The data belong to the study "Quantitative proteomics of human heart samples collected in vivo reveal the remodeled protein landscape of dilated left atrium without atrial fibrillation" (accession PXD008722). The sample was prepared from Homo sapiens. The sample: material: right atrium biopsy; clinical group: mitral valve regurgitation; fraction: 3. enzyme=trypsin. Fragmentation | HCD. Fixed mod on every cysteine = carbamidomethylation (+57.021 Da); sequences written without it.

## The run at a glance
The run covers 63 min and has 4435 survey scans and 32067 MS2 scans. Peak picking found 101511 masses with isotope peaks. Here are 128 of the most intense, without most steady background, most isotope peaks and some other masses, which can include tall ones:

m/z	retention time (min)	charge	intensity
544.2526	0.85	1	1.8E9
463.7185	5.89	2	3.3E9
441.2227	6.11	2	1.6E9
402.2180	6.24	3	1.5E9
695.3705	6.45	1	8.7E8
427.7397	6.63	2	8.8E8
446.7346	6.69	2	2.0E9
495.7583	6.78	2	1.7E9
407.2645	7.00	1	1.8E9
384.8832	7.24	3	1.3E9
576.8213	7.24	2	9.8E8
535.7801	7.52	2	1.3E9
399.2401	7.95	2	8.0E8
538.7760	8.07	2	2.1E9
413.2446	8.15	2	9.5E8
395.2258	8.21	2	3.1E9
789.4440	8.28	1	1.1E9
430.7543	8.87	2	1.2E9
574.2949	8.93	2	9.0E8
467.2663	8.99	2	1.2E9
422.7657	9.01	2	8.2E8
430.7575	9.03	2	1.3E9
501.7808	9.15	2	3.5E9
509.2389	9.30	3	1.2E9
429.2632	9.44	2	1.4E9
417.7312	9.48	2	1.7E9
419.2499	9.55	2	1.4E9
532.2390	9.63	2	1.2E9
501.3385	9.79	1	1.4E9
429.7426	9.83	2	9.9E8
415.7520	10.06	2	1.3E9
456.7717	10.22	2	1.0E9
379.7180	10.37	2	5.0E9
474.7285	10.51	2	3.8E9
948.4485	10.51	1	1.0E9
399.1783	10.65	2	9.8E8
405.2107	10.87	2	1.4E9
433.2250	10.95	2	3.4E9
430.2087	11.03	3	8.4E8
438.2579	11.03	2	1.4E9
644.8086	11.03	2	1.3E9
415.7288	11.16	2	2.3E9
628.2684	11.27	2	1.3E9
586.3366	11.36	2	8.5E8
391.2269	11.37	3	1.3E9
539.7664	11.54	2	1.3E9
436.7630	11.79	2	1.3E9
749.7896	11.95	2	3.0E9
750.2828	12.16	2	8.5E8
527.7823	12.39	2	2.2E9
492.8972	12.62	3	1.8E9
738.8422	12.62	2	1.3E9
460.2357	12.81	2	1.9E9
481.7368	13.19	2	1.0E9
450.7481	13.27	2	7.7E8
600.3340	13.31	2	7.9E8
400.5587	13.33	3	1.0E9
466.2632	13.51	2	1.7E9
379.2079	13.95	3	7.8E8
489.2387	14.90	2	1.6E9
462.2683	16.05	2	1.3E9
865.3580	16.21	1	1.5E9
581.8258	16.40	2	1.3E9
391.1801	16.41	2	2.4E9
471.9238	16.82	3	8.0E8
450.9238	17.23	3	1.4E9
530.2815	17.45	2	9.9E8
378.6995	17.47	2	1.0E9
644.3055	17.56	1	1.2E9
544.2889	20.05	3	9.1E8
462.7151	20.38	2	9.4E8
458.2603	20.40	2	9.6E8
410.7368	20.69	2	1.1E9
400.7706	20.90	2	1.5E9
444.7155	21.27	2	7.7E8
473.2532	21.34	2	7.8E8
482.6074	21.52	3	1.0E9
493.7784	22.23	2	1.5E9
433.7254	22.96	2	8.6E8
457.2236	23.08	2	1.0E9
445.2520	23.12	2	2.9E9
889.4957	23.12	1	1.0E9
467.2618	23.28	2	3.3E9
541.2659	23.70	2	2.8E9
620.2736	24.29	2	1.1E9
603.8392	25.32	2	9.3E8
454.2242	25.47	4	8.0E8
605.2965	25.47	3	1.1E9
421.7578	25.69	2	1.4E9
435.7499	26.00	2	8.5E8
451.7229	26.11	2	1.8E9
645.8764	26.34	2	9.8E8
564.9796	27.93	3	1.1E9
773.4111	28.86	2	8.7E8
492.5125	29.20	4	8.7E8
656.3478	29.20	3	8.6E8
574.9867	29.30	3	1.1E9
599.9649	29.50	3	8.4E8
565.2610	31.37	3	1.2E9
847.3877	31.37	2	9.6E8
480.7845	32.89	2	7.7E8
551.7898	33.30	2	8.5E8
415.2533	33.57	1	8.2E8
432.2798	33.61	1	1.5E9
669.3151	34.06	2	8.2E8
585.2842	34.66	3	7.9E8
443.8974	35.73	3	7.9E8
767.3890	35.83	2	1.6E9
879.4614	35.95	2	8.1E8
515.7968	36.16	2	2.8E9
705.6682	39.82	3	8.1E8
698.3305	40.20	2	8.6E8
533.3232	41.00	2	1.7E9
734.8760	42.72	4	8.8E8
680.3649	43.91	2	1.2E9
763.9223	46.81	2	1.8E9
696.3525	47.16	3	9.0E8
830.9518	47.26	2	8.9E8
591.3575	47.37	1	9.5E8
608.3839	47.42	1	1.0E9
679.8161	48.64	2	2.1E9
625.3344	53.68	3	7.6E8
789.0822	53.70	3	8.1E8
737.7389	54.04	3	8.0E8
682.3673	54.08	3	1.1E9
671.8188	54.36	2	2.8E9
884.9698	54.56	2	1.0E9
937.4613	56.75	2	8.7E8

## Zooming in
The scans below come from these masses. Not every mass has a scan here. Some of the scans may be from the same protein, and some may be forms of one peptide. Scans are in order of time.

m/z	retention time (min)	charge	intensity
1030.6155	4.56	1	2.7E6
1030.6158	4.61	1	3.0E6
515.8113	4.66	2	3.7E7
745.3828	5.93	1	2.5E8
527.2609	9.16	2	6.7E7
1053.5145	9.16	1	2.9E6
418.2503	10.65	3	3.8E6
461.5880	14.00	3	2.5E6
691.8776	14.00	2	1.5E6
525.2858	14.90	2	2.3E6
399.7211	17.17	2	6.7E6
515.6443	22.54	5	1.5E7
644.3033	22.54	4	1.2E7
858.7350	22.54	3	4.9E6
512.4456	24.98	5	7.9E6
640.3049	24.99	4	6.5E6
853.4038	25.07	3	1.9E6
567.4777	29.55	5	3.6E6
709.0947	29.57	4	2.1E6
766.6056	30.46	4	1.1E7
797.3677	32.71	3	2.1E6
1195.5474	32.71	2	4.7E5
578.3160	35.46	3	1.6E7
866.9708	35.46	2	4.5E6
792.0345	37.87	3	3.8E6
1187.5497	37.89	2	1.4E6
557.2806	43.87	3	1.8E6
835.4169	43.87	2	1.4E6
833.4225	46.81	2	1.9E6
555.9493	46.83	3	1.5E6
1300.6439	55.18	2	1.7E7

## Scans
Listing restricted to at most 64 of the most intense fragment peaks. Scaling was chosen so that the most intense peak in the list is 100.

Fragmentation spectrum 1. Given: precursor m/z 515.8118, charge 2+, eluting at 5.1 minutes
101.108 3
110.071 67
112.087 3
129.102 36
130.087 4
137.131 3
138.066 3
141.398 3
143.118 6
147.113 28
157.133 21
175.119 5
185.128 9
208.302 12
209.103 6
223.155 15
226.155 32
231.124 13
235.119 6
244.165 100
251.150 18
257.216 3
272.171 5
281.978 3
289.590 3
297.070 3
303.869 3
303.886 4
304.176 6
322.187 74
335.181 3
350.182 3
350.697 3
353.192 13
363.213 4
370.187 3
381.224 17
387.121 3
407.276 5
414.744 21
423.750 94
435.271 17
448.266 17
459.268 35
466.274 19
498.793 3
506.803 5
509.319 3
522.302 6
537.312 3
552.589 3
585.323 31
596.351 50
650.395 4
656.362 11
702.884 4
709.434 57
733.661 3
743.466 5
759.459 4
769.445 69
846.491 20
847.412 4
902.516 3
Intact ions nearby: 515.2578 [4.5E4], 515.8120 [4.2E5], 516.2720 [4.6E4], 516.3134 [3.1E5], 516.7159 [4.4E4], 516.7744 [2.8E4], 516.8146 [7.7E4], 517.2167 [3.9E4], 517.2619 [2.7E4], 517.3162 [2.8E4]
Peak labels: 101.11 Imm-K; 110.07 Imm-H; 129.10 y1-18; 130.09 y1-17; 147.11 y1; 157.13 a2; 185.13 b2; 209.10 int(AH); 223.16 int(HL-28); 226.16 y2-18; 235.12 int(HP); 244.17 y2; 251.15 int(HL); 304.18 b3-18; 322.19 b3; 335.18 int(SKH-18); 353.19 int(SKH); 363.21 y3-18; 381.22 y3; 407.28 a4; 414.74 y7-18^2; 423.75 y7^2; 435.27 b4; 459.27 y8^2; 466.27 int(HLSK); 506.80 parent-18^2; 509.32 y4; 522.30 b5; 596.35 y5; 650.40 b6; 709.43 y6; 769.45 b7-18; 846.49 y7
Interpretation: LAHLSKHPK
Probability correct: 0.99
Source protein: Creatine kinase M-type (CKM, P06732)

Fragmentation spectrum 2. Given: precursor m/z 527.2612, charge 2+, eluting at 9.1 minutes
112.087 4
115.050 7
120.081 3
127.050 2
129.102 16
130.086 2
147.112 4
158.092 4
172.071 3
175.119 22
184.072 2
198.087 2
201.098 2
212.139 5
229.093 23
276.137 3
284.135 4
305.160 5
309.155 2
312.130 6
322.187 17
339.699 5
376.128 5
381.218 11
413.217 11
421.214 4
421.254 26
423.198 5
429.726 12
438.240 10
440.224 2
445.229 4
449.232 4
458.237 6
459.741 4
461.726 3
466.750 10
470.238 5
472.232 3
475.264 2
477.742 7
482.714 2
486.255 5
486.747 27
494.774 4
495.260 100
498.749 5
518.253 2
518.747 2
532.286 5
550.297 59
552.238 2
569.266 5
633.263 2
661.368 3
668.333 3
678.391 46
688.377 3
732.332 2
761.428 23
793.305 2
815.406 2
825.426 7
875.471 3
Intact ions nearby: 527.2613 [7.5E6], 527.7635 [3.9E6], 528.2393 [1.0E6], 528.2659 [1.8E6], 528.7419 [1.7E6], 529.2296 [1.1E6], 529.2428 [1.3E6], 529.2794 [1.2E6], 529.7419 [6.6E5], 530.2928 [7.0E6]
Peak labels: 112.09 Imm-R-17; 115.05 b2; 120.08 Imm-F; 158.09 y1-17; 172.07 int(GN); 175.12 y1; 201.10 a3; 229.09 b3; 276.14 int(M[Oxidation]K); 305.16 y2-17; 312.13 b4-64; 322.19 y2; 339.70 y5^2; 376.13 b4; 381.22 y6-64^2; 413.22 y6^2; 421.25 y3; 438.24 y7-64^2; 440.22 b5-64; 461.73 y7-17^2; 466.75 y8-64^2; 470.24 y7^2; 495.26 parent-64^2; 498.75 y8^2; 518.25 parent-18^2; 518.75 parent-17^2; 532.29 y4-18; 550.30 y4; 569.27 b6-64; 633.26 b6; 661.37 y5-17; 668.33 b7-64; 678.39 y5; 732.33 b7; 761.43 y6-64; 815.41 b8-64; 825.43 y6; 875.47 y7-64
Interpretation: GGNM[Oxidation]KEVFR
Probability correct: 0.99
Source protein: Creatine kinase M-type (CKM, P06732)

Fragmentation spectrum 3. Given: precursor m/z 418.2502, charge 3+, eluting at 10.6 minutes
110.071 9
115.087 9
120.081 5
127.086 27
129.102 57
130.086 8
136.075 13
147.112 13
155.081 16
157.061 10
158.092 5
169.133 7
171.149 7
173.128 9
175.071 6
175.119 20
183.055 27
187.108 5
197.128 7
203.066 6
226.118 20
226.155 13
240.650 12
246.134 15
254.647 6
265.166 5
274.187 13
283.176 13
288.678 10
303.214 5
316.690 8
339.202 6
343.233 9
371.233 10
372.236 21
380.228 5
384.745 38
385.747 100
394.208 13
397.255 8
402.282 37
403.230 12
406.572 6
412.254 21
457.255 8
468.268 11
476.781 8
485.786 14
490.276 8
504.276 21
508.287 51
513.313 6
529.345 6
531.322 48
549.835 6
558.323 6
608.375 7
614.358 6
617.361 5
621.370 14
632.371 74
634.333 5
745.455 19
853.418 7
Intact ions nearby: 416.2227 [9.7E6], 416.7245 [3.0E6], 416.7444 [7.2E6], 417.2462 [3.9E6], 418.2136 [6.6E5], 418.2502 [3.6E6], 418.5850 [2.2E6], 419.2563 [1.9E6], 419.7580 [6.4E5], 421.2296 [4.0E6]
Peak labels: 127.09 a2; 129.10 y1-18; 130.09 y1-17; 147.11 y1; 155.08 b2; 226.12 int(PQ); 226.16 int(PK); 246.13 b5-17^2; 254.65 b5^2; 265.17 b3-18; 283.18 b3; 303.21 y2; 316.69 y5^2; 339.20 int(PQL); 380.23 b4; 402.28 y3; 476.78 y8-18^2; 485.79 y8^2; 490.28 b5-18; 508.29 b5; 513.31 y4-18; 531.32 y4; 549.84 y9^2; 614.36 y5-18; 621.37 b6; 632.37 y5; 745.46 y6
Interpretation: GPKPQLTEVRK
Probability correct: 0.99
Source protein: Tetratricopeptide repeat protein 7B (TTC7B, Q86TV6)

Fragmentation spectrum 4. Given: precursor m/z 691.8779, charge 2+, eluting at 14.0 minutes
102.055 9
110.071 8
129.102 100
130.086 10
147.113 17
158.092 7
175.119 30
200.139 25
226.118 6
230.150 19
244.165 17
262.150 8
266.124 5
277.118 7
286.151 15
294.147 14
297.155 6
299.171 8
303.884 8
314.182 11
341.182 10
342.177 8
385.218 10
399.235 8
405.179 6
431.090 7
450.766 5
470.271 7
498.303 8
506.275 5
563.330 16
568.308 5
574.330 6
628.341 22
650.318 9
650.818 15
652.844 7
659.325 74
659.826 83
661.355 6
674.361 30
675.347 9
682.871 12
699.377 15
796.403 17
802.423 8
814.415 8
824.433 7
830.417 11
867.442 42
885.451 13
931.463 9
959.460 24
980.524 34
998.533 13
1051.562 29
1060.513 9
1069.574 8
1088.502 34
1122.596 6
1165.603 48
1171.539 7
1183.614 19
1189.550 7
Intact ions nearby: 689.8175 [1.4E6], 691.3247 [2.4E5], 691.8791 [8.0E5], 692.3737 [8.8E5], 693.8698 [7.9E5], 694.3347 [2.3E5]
Peak labels: 110.07 Imm-H; 158.09 y1-17; 175.12 y1; 200.14 b2; 262.15 y2; 297.16 b3-17; 299.17 int(NAL); 314.18 b3; 385.22 b4; 498.30 b5; 661.36 y6; 682.87 parent-18^2; 796.40 y7-18; 814.42 y7; 867.44 y8-18; 885.45 y8; 980.52 y9-18; 998.53 y9; 1051.56 y10-18; 1069.57 y10; 1165.60 y11-18; 1183.61 y11
Interpretation: AKNALAH[Oxidation]ALQSSR
Probability correct: 0.90
Source protein: Myosin-2 (MYH2, Q9UKX2) (or a close relative)

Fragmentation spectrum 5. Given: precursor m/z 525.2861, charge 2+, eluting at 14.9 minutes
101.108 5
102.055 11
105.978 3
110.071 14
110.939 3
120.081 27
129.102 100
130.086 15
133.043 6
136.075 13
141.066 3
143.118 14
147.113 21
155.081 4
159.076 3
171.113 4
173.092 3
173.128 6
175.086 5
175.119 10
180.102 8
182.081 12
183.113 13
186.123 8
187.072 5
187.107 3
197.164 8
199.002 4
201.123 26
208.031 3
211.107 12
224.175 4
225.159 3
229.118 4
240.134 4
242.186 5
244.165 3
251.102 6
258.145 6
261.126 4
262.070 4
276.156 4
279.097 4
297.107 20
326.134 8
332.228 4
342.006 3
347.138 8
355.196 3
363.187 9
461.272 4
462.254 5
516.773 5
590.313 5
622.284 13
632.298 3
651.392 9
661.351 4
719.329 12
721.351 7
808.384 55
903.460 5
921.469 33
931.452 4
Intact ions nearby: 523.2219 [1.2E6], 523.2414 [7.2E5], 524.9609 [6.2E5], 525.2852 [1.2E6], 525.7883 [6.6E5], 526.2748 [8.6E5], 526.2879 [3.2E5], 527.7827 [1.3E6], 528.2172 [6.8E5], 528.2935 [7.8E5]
Peak labels: 101.11 a1; 102.06 Imm-E; 129.10 y1-18; 130.09 y1-17; 133.04 Imm-C(cam); 147.11 y1; 224.18 b2-18; 225.16 b2-17; 242.19 b2; 258.15 y2-18; 276.16 y2; 347.14 int(SVC); 363.19 y3; 462.25 y4; 516.77 parent-17^2; 622.28 y5; 721.35 y6; 808.38 y7; 903.46 b8; 921.47 y8
Interpretation: KLSVCVSEK
Probability correct: 0.99
Source protein: DIS3-like exonuclease 2 (DIS3L2, Q8IYB7)

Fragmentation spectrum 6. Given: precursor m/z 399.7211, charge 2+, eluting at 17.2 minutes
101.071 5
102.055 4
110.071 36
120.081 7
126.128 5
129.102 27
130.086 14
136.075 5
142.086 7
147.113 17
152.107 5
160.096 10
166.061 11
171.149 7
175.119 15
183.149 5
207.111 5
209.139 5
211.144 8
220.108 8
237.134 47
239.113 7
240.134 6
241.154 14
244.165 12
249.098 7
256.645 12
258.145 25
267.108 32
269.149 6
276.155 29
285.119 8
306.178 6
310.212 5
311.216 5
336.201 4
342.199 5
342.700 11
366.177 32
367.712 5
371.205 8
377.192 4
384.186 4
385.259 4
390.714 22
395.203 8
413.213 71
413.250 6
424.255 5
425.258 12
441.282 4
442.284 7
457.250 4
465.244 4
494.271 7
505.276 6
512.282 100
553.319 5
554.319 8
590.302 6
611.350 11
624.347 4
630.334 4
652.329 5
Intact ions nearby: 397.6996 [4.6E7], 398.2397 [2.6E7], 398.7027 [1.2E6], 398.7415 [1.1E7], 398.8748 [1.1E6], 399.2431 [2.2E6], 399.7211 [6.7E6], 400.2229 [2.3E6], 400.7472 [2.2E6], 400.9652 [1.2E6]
Peak labels: no assignments
Interpretation: not identified

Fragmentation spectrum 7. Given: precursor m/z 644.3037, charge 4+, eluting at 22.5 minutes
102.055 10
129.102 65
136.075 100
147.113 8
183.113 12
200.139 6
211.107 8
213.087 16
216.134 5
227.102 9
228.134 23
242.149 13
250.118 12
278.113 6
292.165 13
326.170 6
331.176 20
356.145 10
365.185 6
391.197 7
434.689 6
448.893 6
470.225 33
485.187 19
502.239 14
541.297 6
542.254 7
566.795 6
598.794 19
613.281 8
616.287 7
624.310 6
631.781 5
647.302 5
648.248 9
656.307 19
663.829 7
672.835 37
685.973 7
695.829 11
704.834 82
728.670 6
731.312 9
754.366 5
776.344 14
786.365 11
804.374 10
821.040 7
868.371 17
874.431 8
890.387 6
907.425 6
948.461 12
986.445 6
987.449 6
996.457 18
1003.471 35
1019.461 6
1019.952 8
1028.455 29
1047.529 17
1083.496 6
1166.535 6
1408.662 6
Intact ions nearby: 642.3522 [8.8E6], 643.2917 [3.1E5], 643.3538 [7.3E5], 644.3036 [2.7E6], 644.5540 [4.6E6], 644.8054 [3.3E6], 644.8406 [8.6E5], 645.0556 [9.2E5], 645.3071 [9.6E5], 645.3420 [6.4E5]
Peak labels: 102.06 Imm-E; 129.10 y1-18; 136.08 Imm-Y; 147.11 y1; 200.14 a2; 211.11 b2-17; 213.09 int(PD); 216.13 int(SK); 227.10 int(PE); 228.13 b2; 250.12 int(NY-28); 278.11 int(NY); 292.17 int(YK); 326.17 int(PDL); 356.15 int(PEE); 365.19 y3; 391.20 b3; 434.69 y7^2; 470.23 y12^3; 485.19 int(PEEE); 502.24 y4; 541.30 int(PDLSK); 542.25 y9^2; 566.80 y10-64^2; 598.79 y10^2; 616.29 y5; 624.31 y11-64^2; 647.30 y11-18^2; 648.25 int(PEEEY); 656.31 y11^2; 672.84 y12-64^2; 685.97 y17^3; 695.83 y12-18^2; 704.83 y12^2; 728.67 y18^3; 731.31 y6; 754.37 y13-64^2; 786.37 y13^2; 804.37 y7-64; 821.04 y20^3; 868.37 y7; 874.43 b7; 986.45 b8-17; 987.45 b8-17 isotope; 996.46 y8; 1003.47 b8; 1028.46 y17^2; 1083.50 y9; 1166.54 b9; 1408.66 y12
Interpretation: LNYKPEEEYPDLSKHN[Deamidated]NHM[Oxidation]AK
Probability correct: 0.90
Other possibilities: LNYKPEEEYPDLSKHNN[Deamidated]HM[Oxidation]AK - 0.10
Too few site-determining ions to place the modification firmly.
Source protein: Creatine kinase M-type (CKM, P06732)

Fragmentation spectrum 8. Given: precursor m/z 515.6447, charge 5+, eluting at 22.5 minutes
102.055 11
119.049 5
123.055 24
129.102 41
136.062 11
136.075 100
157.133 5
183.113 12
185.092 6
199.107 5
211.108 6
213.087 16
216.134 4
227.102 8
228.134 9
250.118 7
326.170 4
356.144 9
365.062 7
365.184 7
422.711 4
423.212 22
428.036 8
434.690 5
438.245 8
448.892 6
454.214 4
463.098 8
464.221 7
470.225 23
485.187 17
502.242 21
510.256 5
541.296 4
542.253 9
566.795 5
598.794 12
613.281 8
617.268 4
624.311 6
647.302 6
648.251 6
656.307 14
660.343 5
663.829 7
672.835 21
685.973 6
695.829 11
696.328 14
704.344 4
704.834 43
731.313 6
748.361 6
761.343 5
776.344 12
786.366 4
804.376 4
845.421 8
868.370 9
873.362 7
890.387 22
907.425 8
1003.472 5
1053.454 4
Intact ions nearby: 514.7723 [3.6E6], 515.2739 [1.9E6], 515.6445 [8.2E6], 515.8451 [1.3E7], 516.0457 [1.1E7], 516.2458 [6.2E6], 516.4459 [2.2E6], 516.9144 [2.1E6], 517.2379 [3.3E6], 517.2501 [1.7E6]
The same neutral mass as scan 7, at another charge and at about the same time. A modification may sit on another residue here, which would move the fragments between the two sites. The peaks in common include scan 7's y7^2, y9^2, y10^2, y11^2, y12^2, y12^3, y13^2 and y17^3.
Peak labels: 102.06 Imm-E; 129.10 y1-18; 136.08 Imm-Y; 185.09 int(PD-28); 199.11 int(PE-28); 211.11 b2-17; 213.09 int(PD); 216.13 int(SK); 227.10 int(PE); 228.13 b2; 326.17 int(PDL); 356.14 int(PEE); 365.18 y3; 434.69 y7^2; 438.25 y4-64; 470.23 y12^3; 485.19 int(PEEE); 502.24 y4; 510.26 y9-64^2; 541.30 int(PDLSK); 542.25 y9^2; 566.80 y10-64^2; 598.79 y10^2; 617.27 y5; 624.31 y11-64^2; 647.30 y11-18^2; 648.25 int(PEEEY); 656.31 y11^2; 672.84 y12-64^2; 685.97 y17^3; 695.83 y12-18^2; 696.33 y12-18^2 isotope; 704.83 y12^2; 731.31 y6; 786.37 y13^2; 804.38 y7-64; 868.37 y7; 1003.47 b8
Interpretation: LNYKPEEEYPDLSKHNN[Deamidated]HM[Oxidation]AK
Probability correct: 0.90
Other possibilities: LNYKPEEEYPDLSKHN[Deamidated]NHM[Oxidation]AK - 0.05
Too few site-determining ions to place the modification firmly.
Source protein: Creatine kinase M-type (CKM, P06732)

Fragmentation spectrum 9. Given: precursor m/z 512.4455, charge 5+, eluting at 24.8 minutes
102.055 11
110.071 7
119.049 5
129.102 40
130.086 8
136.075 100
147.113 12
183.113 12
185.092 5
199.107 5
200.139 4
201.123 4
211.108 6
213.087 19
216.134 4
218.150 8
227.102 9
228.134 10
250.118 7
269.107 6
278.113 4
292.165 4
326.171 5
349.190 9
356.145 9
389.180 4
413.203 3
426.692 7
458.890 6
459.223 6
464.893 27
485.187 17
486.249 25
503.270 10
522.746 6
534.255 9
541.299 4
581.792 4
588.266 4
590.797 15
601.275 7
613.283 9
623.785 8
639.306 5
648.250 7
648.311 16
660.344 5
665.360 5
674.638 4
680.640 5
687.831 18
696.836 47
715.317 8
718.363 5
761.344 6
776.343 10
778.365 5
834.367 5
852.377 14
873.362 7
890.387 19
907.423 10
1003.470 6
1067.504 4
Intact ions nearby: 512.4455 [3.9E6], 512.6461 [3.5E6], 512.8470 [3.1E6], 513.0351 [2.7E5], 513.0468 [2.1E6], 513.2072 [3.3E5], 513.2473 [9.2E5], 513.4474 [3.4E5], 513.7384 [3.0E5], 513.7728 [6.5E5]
Against scan 7, the neutral mass is about 15.99 Da lighter. Shared peaks include that scan's b2, b8 and y1. Moved by the same mass, divided by the ion's charge: scan 7's y3 to 349.19, y4 to 486.25, y6 to 715.32, y7 to 852.38, y7^2 to 426.69.
Peak labels: 102.06 Imm-E; 110.07 Imm-H; 129.10 y1-18; 130.09 y1-17; 136.08 Imm-Y; 147.11 y1; 185.09 int(PD-28); 199.11 int(PE-28); 200.14 a2; 201.12 y2-17; 211.11 b2-17; 213.09 int(PD); 216.13 int(SK); 218.15 y2; 227.10 int(PE); 228.13 b2; 250.12 int(NY-28); 269.11 int(HM); 278.11 int(NY); 292.17 int(YK); 326.17 int(PDL); 349.19 y3; 356.15 int(PEE); 413.20 int(PDLS); 426.69 y7^2; 464.89 y12^3; 485.19 int(PEEE); 486.25 y4; 534.26 y9^2; 541.30 int(PDLSK); 581.79 y10-18^2; 590.80 y10^2; 601.28 y5; 623.79 b10-17^2; 639.31 y11-18^2; 648.25 int(PEEEY); 648.31 y11^2; 680.64 y17^3; 687.83 y12-18^2; 696.84 y12^2; 715.32 y6; 778.37 y13^2; 852.38 y7; 1003.47 b8; 1067.50 y9
Interpretation: LNYKPEEEYPDLSKHNN[Deamidated]HMAK
Probability correct: 0.90
Other possibilities: LNYKPEEEYPDLSKHN[Deamidated]NHMAK - 0.05
Too few site-determining ions to place the modification firmly.
Source protein: Creatine kinase M-type (CKM, P06732)

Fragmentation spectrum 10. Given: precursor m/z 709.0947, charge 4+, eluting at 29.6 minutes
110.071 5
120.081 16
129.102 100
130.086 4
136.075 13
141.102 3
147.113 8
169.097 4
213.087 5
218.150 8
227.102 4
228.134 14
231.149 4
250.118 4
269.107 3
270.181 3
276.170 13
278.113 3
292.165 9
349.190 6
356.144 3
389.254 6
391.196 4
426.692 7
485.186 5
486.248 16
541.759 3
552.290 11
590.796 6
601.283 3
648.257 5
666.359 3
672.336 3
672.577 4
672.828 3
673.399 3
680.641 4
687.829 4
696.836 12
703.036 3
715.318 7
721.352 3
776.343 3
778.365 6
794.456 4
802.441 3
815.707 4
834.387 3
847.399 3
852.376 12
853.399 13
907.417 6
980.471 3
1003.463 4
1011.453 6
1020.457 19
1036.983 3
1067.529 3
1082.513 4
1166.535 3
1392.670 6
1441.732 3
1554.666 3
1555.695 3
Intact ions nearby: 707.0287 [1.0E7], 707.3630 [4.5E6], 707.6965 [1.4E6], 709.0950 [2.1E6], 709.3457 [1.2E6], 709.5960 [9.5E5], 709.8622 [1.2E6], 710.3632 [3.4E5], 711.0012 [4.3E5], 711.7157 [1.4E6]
Against scan 9, the neutral mass is about 275.16 Da heavier. Shared peaks include scan 9's y4, y6, y7, y7^2, y10^2, y12^2, y13^2 and y17^3.
Peak labels: 110.07 Imm-H; 120.08 Imm-F; 129.10 y1-18; 130.09 y1-17; 136.08 Imm-Y; 147.11 y1; 213.09 int(PD); 218.15 y2; 227.10 int(PE); 228.13 int(LN); 250.12 int(NY-28); 269.11 int(HM); 276.17 b2; 278.11 int(NY); 292.17 int(YK); 349.19 y3; 356.14 int(PEE); 389.25 b3; 391.20 int(LNY); 426.69 y7^2; 485.19 int(PEEE); 486.25 y4; 590.80 y10^2; 666.36 b5; 680.64 y17^3; 687.83 y12-18^2; 696.84 y12^2; 715.32 y6; 721.35 b11^2; 778.37 y13^2; 794.46 b6; 815.71 y20^3; 852.38 y7; 853.40 y21^3; 907.42 y15^2; 980.47 y8; 1011.45 y17-18^2; 1020.46 y17^2; 1392.67 y12
Interpretation: FKLNYKPEEEYPDLSKHNN[Deamidated]HMAK
Probability correct: 0.90
Other possibilities: FKLNYKPEEEYPDLSKHN[Deamidated]NHMAK - 0.10
Too few site-determining ions to place the modification firmly.
Source protein: Creatine kinase M-type (CKM, P06732)

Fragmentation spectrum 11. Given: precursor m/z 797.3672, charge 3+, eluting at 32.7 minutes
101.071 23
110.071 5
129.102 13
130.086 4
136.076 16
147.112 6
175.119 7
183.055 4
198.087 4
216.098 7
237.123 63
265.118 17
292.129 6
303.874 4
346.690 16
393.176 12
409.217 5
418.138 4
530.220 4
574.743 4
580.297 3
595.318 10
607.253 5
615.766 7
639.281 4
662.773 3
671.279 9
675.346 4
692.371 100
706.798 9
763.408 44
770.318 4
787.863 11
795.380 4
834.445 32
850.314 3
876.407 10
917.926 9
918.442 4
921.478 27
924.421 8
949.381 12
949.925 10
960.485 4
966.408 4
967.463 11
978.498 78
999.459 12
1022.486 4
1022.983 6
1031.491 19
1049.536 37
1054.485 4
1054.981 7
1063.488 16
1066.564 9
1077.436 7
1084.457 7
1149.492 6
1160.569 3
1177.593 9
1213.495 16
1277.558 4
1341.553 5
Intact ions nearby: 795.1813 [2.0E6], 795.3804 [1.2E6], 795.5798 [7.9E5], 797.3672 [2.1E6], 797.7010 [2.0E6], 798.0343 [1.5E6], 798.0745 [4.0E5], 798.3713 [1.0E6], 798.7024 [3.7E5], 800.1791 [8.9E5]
Peak labels: 101.07 Imm-Q; 136.08 Imm-Y; 175.12 y1; 198.09 int(AGS-18); 216.10 int(AGS); 237.12 a2; 265.12 b2; 292.13 int(YQ); 346.69 y6^2; 393.18 b3; 409.22 y3; 418.14 int(CEQ); 580.30 y12-18^2; 595.32 y5; 607.25 b9^2; 639.28 b5; 662.77 b10-17^2; 671.28 b10^2; 675.35 y6-17; 692.37 y6; 706.80 b11^2; 763.41 y7; 770.32 b13-17^2; 795.38 b6; 834.45 y8; 876.41 y16^2; 917.93 y17-64^2; 921.48 y9; 924.42 b7; 949.93 y17^2; 960.49 y10-18; 967.46 y18-64^2; 978.50 y10; 999.46 y18^2; 1031.49 y19-64^2; 1049.54 y11; 1054.49 y19-18^2; 1054.98 y19-17^2; 1063.49 y19^2; 1084.46 b8; 1149.49 b9-64; 1160.57 y12-17; 1177.59 y12; 1213.50 b9; 1277.56 b10-64; 1341.55 b10
Interpretation: TYQVM[Oxidation]RECEQAGSAAPSVFSR
Probability correct: 0.99
Source protein: Musculoskeletal embryonic nuclear protein 1 (MUSTN1, Q8IVN3)

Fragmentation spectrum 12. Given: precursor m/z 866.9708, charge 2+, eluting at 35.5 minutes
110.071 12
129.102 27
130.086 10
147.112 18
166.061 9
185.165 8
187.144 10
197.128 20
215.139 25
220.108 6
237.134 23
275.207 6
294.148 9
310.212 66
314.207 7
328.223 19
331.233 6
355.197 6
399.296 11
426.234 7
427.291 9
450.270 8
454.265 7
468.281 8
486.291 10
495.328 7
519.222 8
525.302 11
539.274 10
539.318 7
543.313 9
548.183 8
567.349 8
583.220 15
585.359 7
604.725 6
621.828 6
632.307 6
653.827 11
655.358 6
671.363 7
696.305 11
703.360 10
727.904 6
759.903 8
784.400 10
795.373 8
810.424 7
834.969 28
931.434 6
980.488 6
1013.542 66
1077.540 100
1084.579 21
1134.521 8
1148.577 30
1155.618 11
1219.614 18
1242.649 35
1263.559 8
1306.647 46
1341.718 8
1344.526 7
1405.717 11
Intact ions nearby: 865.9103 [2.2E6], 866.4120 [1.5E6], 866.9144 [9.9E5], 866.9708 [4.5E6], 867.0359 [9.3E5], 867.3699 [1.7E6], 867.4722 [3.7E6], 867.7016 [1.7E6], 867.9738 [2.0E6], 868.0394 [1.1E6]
Peak labels: 129.10 y1-18; 130.09 y1-17; 147.11 y1; 187.14 a2; 197.13 b2-18; 215.14 b2; 294.15 y2; 310.21 b3-18; 314.21 int(TLV); 328.22 b3; 399.30 a4; 427.29 b4; 495.33 int(PGKVI); 519.22 y4-64; 539.27 y9^2; 567.35 b6-18; 583.22 y4; 585.36 b6; 621.83 y12-64^2; 632.31 y5-64; 653.83 y12^2; 655.36 int(PGKVIC); 671.36 y13-64^2; 696.31 y5; 703.36 y13^2; 727.90 y14-64^2; 759.90 y14^2; 795.37 y6; 810.42 y15^2; 834.97 parent-64^2; 980.49 y8; 1013.54 y9-64; 1077.54 y9; 1084.58 y10-64; 1148.58 y10; 1155.62 y11-64; 1219.61 y11; 1242.65 y12-64; 1306.65 y12; 1341.72 y13-64; 1405.72 y13
Interpretation: ITLVSAAPGKVICEM[Oxidation]K
Probability correct: 0.99
Source protein: Acyl-coenzyme A thioesterase 13 (ACOT13, Q9NPJ3)

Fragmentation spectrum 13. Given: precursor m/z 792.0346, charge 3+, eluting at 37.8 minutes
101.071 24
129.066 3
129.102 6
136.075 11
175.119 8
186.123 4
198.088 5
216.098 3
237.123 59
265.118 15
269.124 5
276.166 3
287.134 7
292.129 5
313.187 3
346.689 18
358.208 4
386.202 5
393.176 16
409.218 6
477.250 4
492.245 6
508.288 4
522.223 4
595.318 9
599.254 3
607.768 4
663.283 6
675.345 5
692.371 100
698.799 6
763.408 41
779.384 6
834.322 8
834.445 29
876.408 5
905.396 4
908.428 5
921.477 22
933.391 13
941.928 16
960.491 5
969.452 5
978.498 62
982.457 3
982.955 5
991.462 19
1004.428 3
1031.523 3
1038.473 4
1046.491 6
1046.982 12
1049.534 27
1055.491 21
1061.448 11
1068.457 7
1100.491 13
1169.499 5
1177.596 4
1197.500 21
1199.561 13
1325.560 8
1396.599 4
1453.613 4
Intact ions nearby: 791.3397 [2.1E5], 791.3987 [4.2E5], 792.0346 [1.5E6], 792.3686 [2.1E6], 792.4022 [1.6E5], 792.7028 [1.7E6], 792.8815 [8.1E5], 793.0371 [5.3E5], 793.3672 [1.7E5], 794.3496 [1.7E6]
Relative to scan 11, the neutral mass is about 16.00 Da lighter. Shared peaks include scan 11's y6^2, y7, y8, y9, y10, y11, y12 and y16^2. Moved by the same mass, divided by the ion's charge: scan 11's b6 to 779.38, b7 to 908.43, b8 to 1068.46, b9 to 1197.50, b9^2 to 599.25.
Peak labels: 101.07 Imm-Q; 129.07 int(AG); 136.08 Imm-Y; 175.12 y1; 198.09 int(AGS-18); 216.10 int(AGS); 237.12 a2; 265.12 b2; 287.13 int(AGSA); 292.13 int(YQ); 346.69 y6^2; 393.18 b3; 409.22 y3; 492.25 b4; 508.29 y4; 595.32 y5; 599.25 b9^2; 663.28 b10^2; 675.35 y6-17; 692.37 y6; 698.80 b11^2; 763.41 y7; 779.38 b6; 834.45 y8; 876.41 y16^2; 908.43 b7; 921.48 y9; 941.93 y17^2; 960.49 y10-18; 978.50 y10; 982.46 y18-18^2; 982.96 y18-17^2; 991.46 y18^2; 1031.52 y11-18; 1046.49 y19-18^2; 1046.98 y19-17^2; 1049.53 y11; 1055.49 y19^2; 1068.46 b8; 1100.49 b20^2; 1169.50 a9; 1177.60 y12; 1197.50 b9; 1325.56 b10; 1396.60 b11; 1453.61 b12
Interpretation: TYQVMRECEQAGSAAPSVFSR
Probability correct: 0.99
Source protein: Musculoskeletal embryonic nuclear protein 1 (MUSTN1, Q8IVN3)

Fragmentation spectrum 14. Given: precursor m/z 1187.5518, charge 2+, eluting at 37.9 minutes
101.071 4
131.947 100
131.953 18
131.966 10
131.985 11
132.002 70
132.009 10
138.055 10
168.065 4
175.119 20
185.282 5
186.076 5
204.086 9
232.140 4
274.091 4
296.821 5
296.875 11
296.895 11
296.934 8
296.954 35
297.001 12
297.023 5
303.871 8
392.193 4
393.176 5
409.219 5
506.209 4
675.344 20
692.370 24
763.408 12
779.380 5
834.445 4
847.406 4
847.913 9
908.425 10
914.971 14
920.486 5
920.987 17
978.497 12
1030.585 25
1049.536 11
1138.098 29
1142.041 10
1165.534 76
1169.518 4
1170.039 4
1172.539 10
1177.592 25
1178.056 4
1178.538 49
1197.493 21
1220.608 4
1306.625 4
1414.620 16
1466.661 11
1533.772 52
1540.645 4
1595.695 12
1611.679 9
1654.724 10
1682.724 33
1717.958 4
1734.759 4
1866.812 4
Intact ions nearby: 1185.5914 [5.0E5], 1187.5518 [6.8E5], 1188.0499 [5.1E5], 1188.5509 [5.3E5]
The same neutral mass as scan 13, at another charge and at about the same time. The peaks in common include scan 13's y1, y3, y6, y7, y8, y10, y11 and y12.
Peak labels: 101.07 Imm-Q; 175.12 y1; 392.19 y3-17; 393.18 b3; 409.22 y3; 675.34 y6-17; 692.37 y6; 763.41 y7; 779.38 b6; 834.45 y8; 908.43 b7; 978.50 y10; 1049.54 y11; 1177.59 y12; 1178.54 parent-18^2; 1197.49 b9; 1306.63 y13; 1466.66 y14; 1540.65 b13; 1595.70 y15; 1611.68 b14; 1654.72 a15; 1682.72 b15; 1734.76 y16-17; 1866.81 b17
Interpretation: TYQVMRECEQAGSAAPSVFSR
Probability correct: 0.99
Source protein: Musculoskeletal embryonic nuclear protein 1 (MUSTN1, Q8IVN3)

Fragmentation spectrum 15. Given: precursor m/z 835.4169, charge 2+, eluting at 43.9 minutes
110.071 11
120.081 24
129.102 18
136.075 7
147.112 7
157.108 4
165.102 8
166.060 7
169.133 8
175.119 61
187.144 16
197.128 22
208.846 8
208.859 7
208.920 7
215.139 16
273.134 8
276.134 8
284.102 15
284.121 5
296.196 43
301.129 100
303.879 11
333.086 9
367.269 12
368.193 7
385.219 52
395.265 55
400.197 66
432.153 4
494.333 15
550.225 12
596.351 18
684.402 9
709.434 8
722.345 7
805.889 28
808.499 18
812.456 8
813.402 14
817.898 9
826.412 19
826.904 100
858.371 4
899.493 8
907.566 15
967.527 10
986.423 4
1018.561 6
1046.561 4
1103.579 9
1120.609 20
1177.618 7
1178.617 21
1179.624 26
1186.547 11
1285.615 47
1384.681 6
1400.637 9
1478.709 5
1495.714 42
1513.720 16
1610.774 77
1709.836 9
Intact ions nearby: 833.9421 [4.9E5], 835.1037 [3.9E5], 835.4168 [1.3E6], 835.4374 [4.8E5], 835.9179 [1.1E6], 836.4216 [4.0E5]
Peak labels: 120.08 Imm-F; 157.11 y1-18; 175.12 y1; 368.19 b3-17; 385.22 b3; 550.23 y4-17; 684.40 b6; 812.46 b7; 826.41 parent-18^2; 826.90 parent-17^2; 858.37 y7; 899.49 b8; 986.42 y8; 1018.56 a9; 1046.56 b9; 1103.58 b10; 1186.55 y10; 1285.62 y11; 1400.64 y12; 1495.71 b13; 1513.72 y13
Interpretation: RLDVTVQSFGW[Trp->Kynurenin]SDR
Probability correct: 0.85
Source protein: Protein FAM98A (FAM98A, Q8NCA5) (or a close relative)

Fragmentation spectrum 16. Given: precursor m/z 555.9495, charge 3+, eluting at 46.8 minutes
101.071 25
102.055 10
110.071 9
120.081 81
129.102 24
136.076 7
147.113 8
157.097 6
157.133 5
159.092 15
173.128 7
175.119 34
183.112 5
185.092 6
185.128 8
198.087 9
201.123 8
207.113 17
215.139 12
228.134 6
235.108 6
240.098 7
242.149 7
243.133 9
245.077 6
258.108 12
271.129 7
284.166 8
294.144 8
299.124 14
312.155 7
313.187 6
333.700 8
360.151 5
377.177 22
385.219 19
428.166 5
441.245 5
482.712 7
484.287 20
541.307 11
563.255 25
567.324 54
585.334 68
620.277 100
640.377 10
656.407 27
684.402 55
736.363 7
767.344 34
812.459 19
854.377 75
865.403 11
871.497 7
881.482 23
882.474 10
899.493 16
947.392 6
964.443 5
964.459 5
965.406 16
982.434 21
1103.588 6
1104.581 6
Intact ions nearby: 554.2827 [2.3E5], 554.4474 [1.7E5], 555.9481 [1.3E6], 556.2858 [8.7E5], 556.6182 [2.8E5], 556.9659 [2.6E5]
Compared with scan 15, the neutral mass is about 3.99 Da lighter. The peaks in common include scan 15's b3, b6, b7, b8, b10 and y1. Shifted by that mass: scan 15's y7 to 854.38, y8 to 982.43.
Peak labels: 101.07 Imm-Q; 120.08 Imm-F; 159.09 Imm-W; 173.13 int(VT-28); 175.12 y1; 183.11 int(VT-18); 201.12 int(VT); 207.11 int(SF-28); 228.13 int(VQ); 235.11 int(SF); 284.17 b5-18^2; 333.70 b6-18^2; 360.15 y3-17; 377.18 y3; 385.22 b3; 441.25 b8-18^2; 482.71 y8-18^2; 484.29 b4; 563.26 y4; 567.32 b5-18; 585.33 b5; 620.28 y5; 656.41 a6; 684.40 b6; 767.34 y6; 812.46 b7; 854.38 y7; 871.50 a8; 881.48 b8-18; 882.47 b8-17; 899.49 b8; 965.41 y8-17; 982.43 y8; 1103.59 b10; 1104.58 b10 isotope
Interpretation: RLDVTVQSFGWSDR
Probability correct: 0.99
Source protein: Protein FAM98A (FAM98A, Q8NCA5) (or a close relative)

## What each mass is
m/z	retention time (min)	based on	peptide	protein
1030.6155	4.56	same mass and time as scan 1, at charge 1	LAHLSKHPK	CKM
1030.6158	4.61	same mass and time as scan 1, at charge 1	LAHLSKHPK	CKM
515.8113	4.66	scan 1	LAHLSKHPK	CKM
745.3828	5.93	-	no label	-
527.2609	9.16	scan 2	GGNM[Oxidation]KEVFR	CKM
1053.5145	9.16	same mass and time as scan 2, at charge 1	GGNM[Oxidation]KEVFR	CKM
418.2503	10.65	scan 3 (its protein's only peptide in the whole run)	GPKPQLTEVRK	TTC7B (rests on one peptide)
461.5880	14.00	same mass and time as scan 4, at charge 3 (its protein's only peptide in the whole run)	AKNALAH[Oxidation]ALQSSR	MYH2 (or a close relative) (rests on one peptide)
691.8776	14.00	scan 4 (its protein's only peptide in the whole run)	AKNALAH[Oxidation]ALQSSR	MYH2 (or a close relative) (rests on one peptide)
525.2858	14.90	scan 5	KLSVCVSEK	DIS3L2
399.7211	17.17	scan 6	no label	-
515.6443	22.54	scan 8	LNYKPEEEYPDLSKHNN[Deamidated]HM[Oxidation]AK (site uncertain)	CKM
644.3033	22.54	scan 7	LNYKPEEEYPDLSKHN[Deamidated]NHM[Oxidation]AK (site uncertain)	CKM
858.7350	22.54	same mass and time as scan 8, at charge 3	LNYKPEEEYPDLSKHNN[Deamidated]HM[Oxidation]AK (site uncertain)	CKM
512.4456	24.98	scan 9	LNYKPEEEYPDLSKHNN[Deamidated]HMAK (site uncertain)	CKM
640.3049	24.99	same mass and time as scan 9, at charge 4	LNYKPEEEYPDLSKHNN[Deamidated]HMAK (site uncertain)	CKM
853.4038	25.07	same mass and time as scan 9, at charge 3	LNYKPEEEYPDLSKHNN[Deamidated]HMAK (site uncertain)	CKM
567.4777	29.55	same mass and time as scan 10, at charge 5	FKLNYKPEEEYPDLSKHNN[Deamidated]HMAK (site uncertain)	CKM
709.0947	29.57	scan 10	FKLNYKPEEEYPDLSKHNN[Deamidated]HMAK (site uncertain)	CKM
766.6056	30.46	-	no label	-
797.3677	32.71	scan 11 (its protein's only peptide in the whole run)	TYQVM[Oxidation]RECEQAGSAAPSVFSR	MUSTN1 (rests on one peptide)
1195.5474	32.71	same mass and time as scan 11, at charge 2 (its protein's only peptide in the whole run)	TYQVM[Oxidation]RECEQAGSAAPSVFSR	MUSTN1 (rests on one peptide)
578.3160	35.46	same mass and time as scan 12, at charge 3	ITLVSAAPGKVICEM[Oxidation]K	ACOT13
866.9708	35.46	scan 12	ITLVSAAPGKVICEM[Oxidation]K	ACOT13
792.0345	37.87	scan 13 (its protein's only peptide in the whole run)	TYQVMRECEQAGSAAPSVFSR	MUSTN1 (rests on one peptide)
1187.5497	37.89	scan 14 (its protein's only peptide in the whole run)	TYQVMRECEQAGSAAPSVFSR	MUSTN1 (rests on one peptide)
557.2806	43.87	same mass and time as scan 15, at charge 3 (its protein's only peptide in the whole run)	RLDVTVQSFGW[Trp->Kynurenin]SDR	FAM98A (or a close relative) (rests on one peptide)
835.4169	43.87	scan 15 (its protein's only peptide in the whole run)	RLDVTVQSFGW[Trp->Kynurenin]SDR	FAM98A (or a close relative) (rests on one peptide)
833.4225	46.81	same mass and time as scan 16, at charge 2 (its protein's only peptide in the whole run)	RLDVTVQSFGWSDR	FAM98A (or a close relative) (rests on one peptide)
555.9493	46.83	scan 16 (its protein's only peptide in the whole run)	RLDVTVQSFGWSDR	FAM98A (or a close relative) (rests on one peptide)
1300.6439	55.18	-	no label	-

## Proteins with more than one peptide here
- Scans 1, 2, 7, 8, 9 and 10: 4 peptides of Creatine kinase M-type (CKM, P06732). These scans cover residues 10-32, 243-251 and 299-307 of its 381 residues.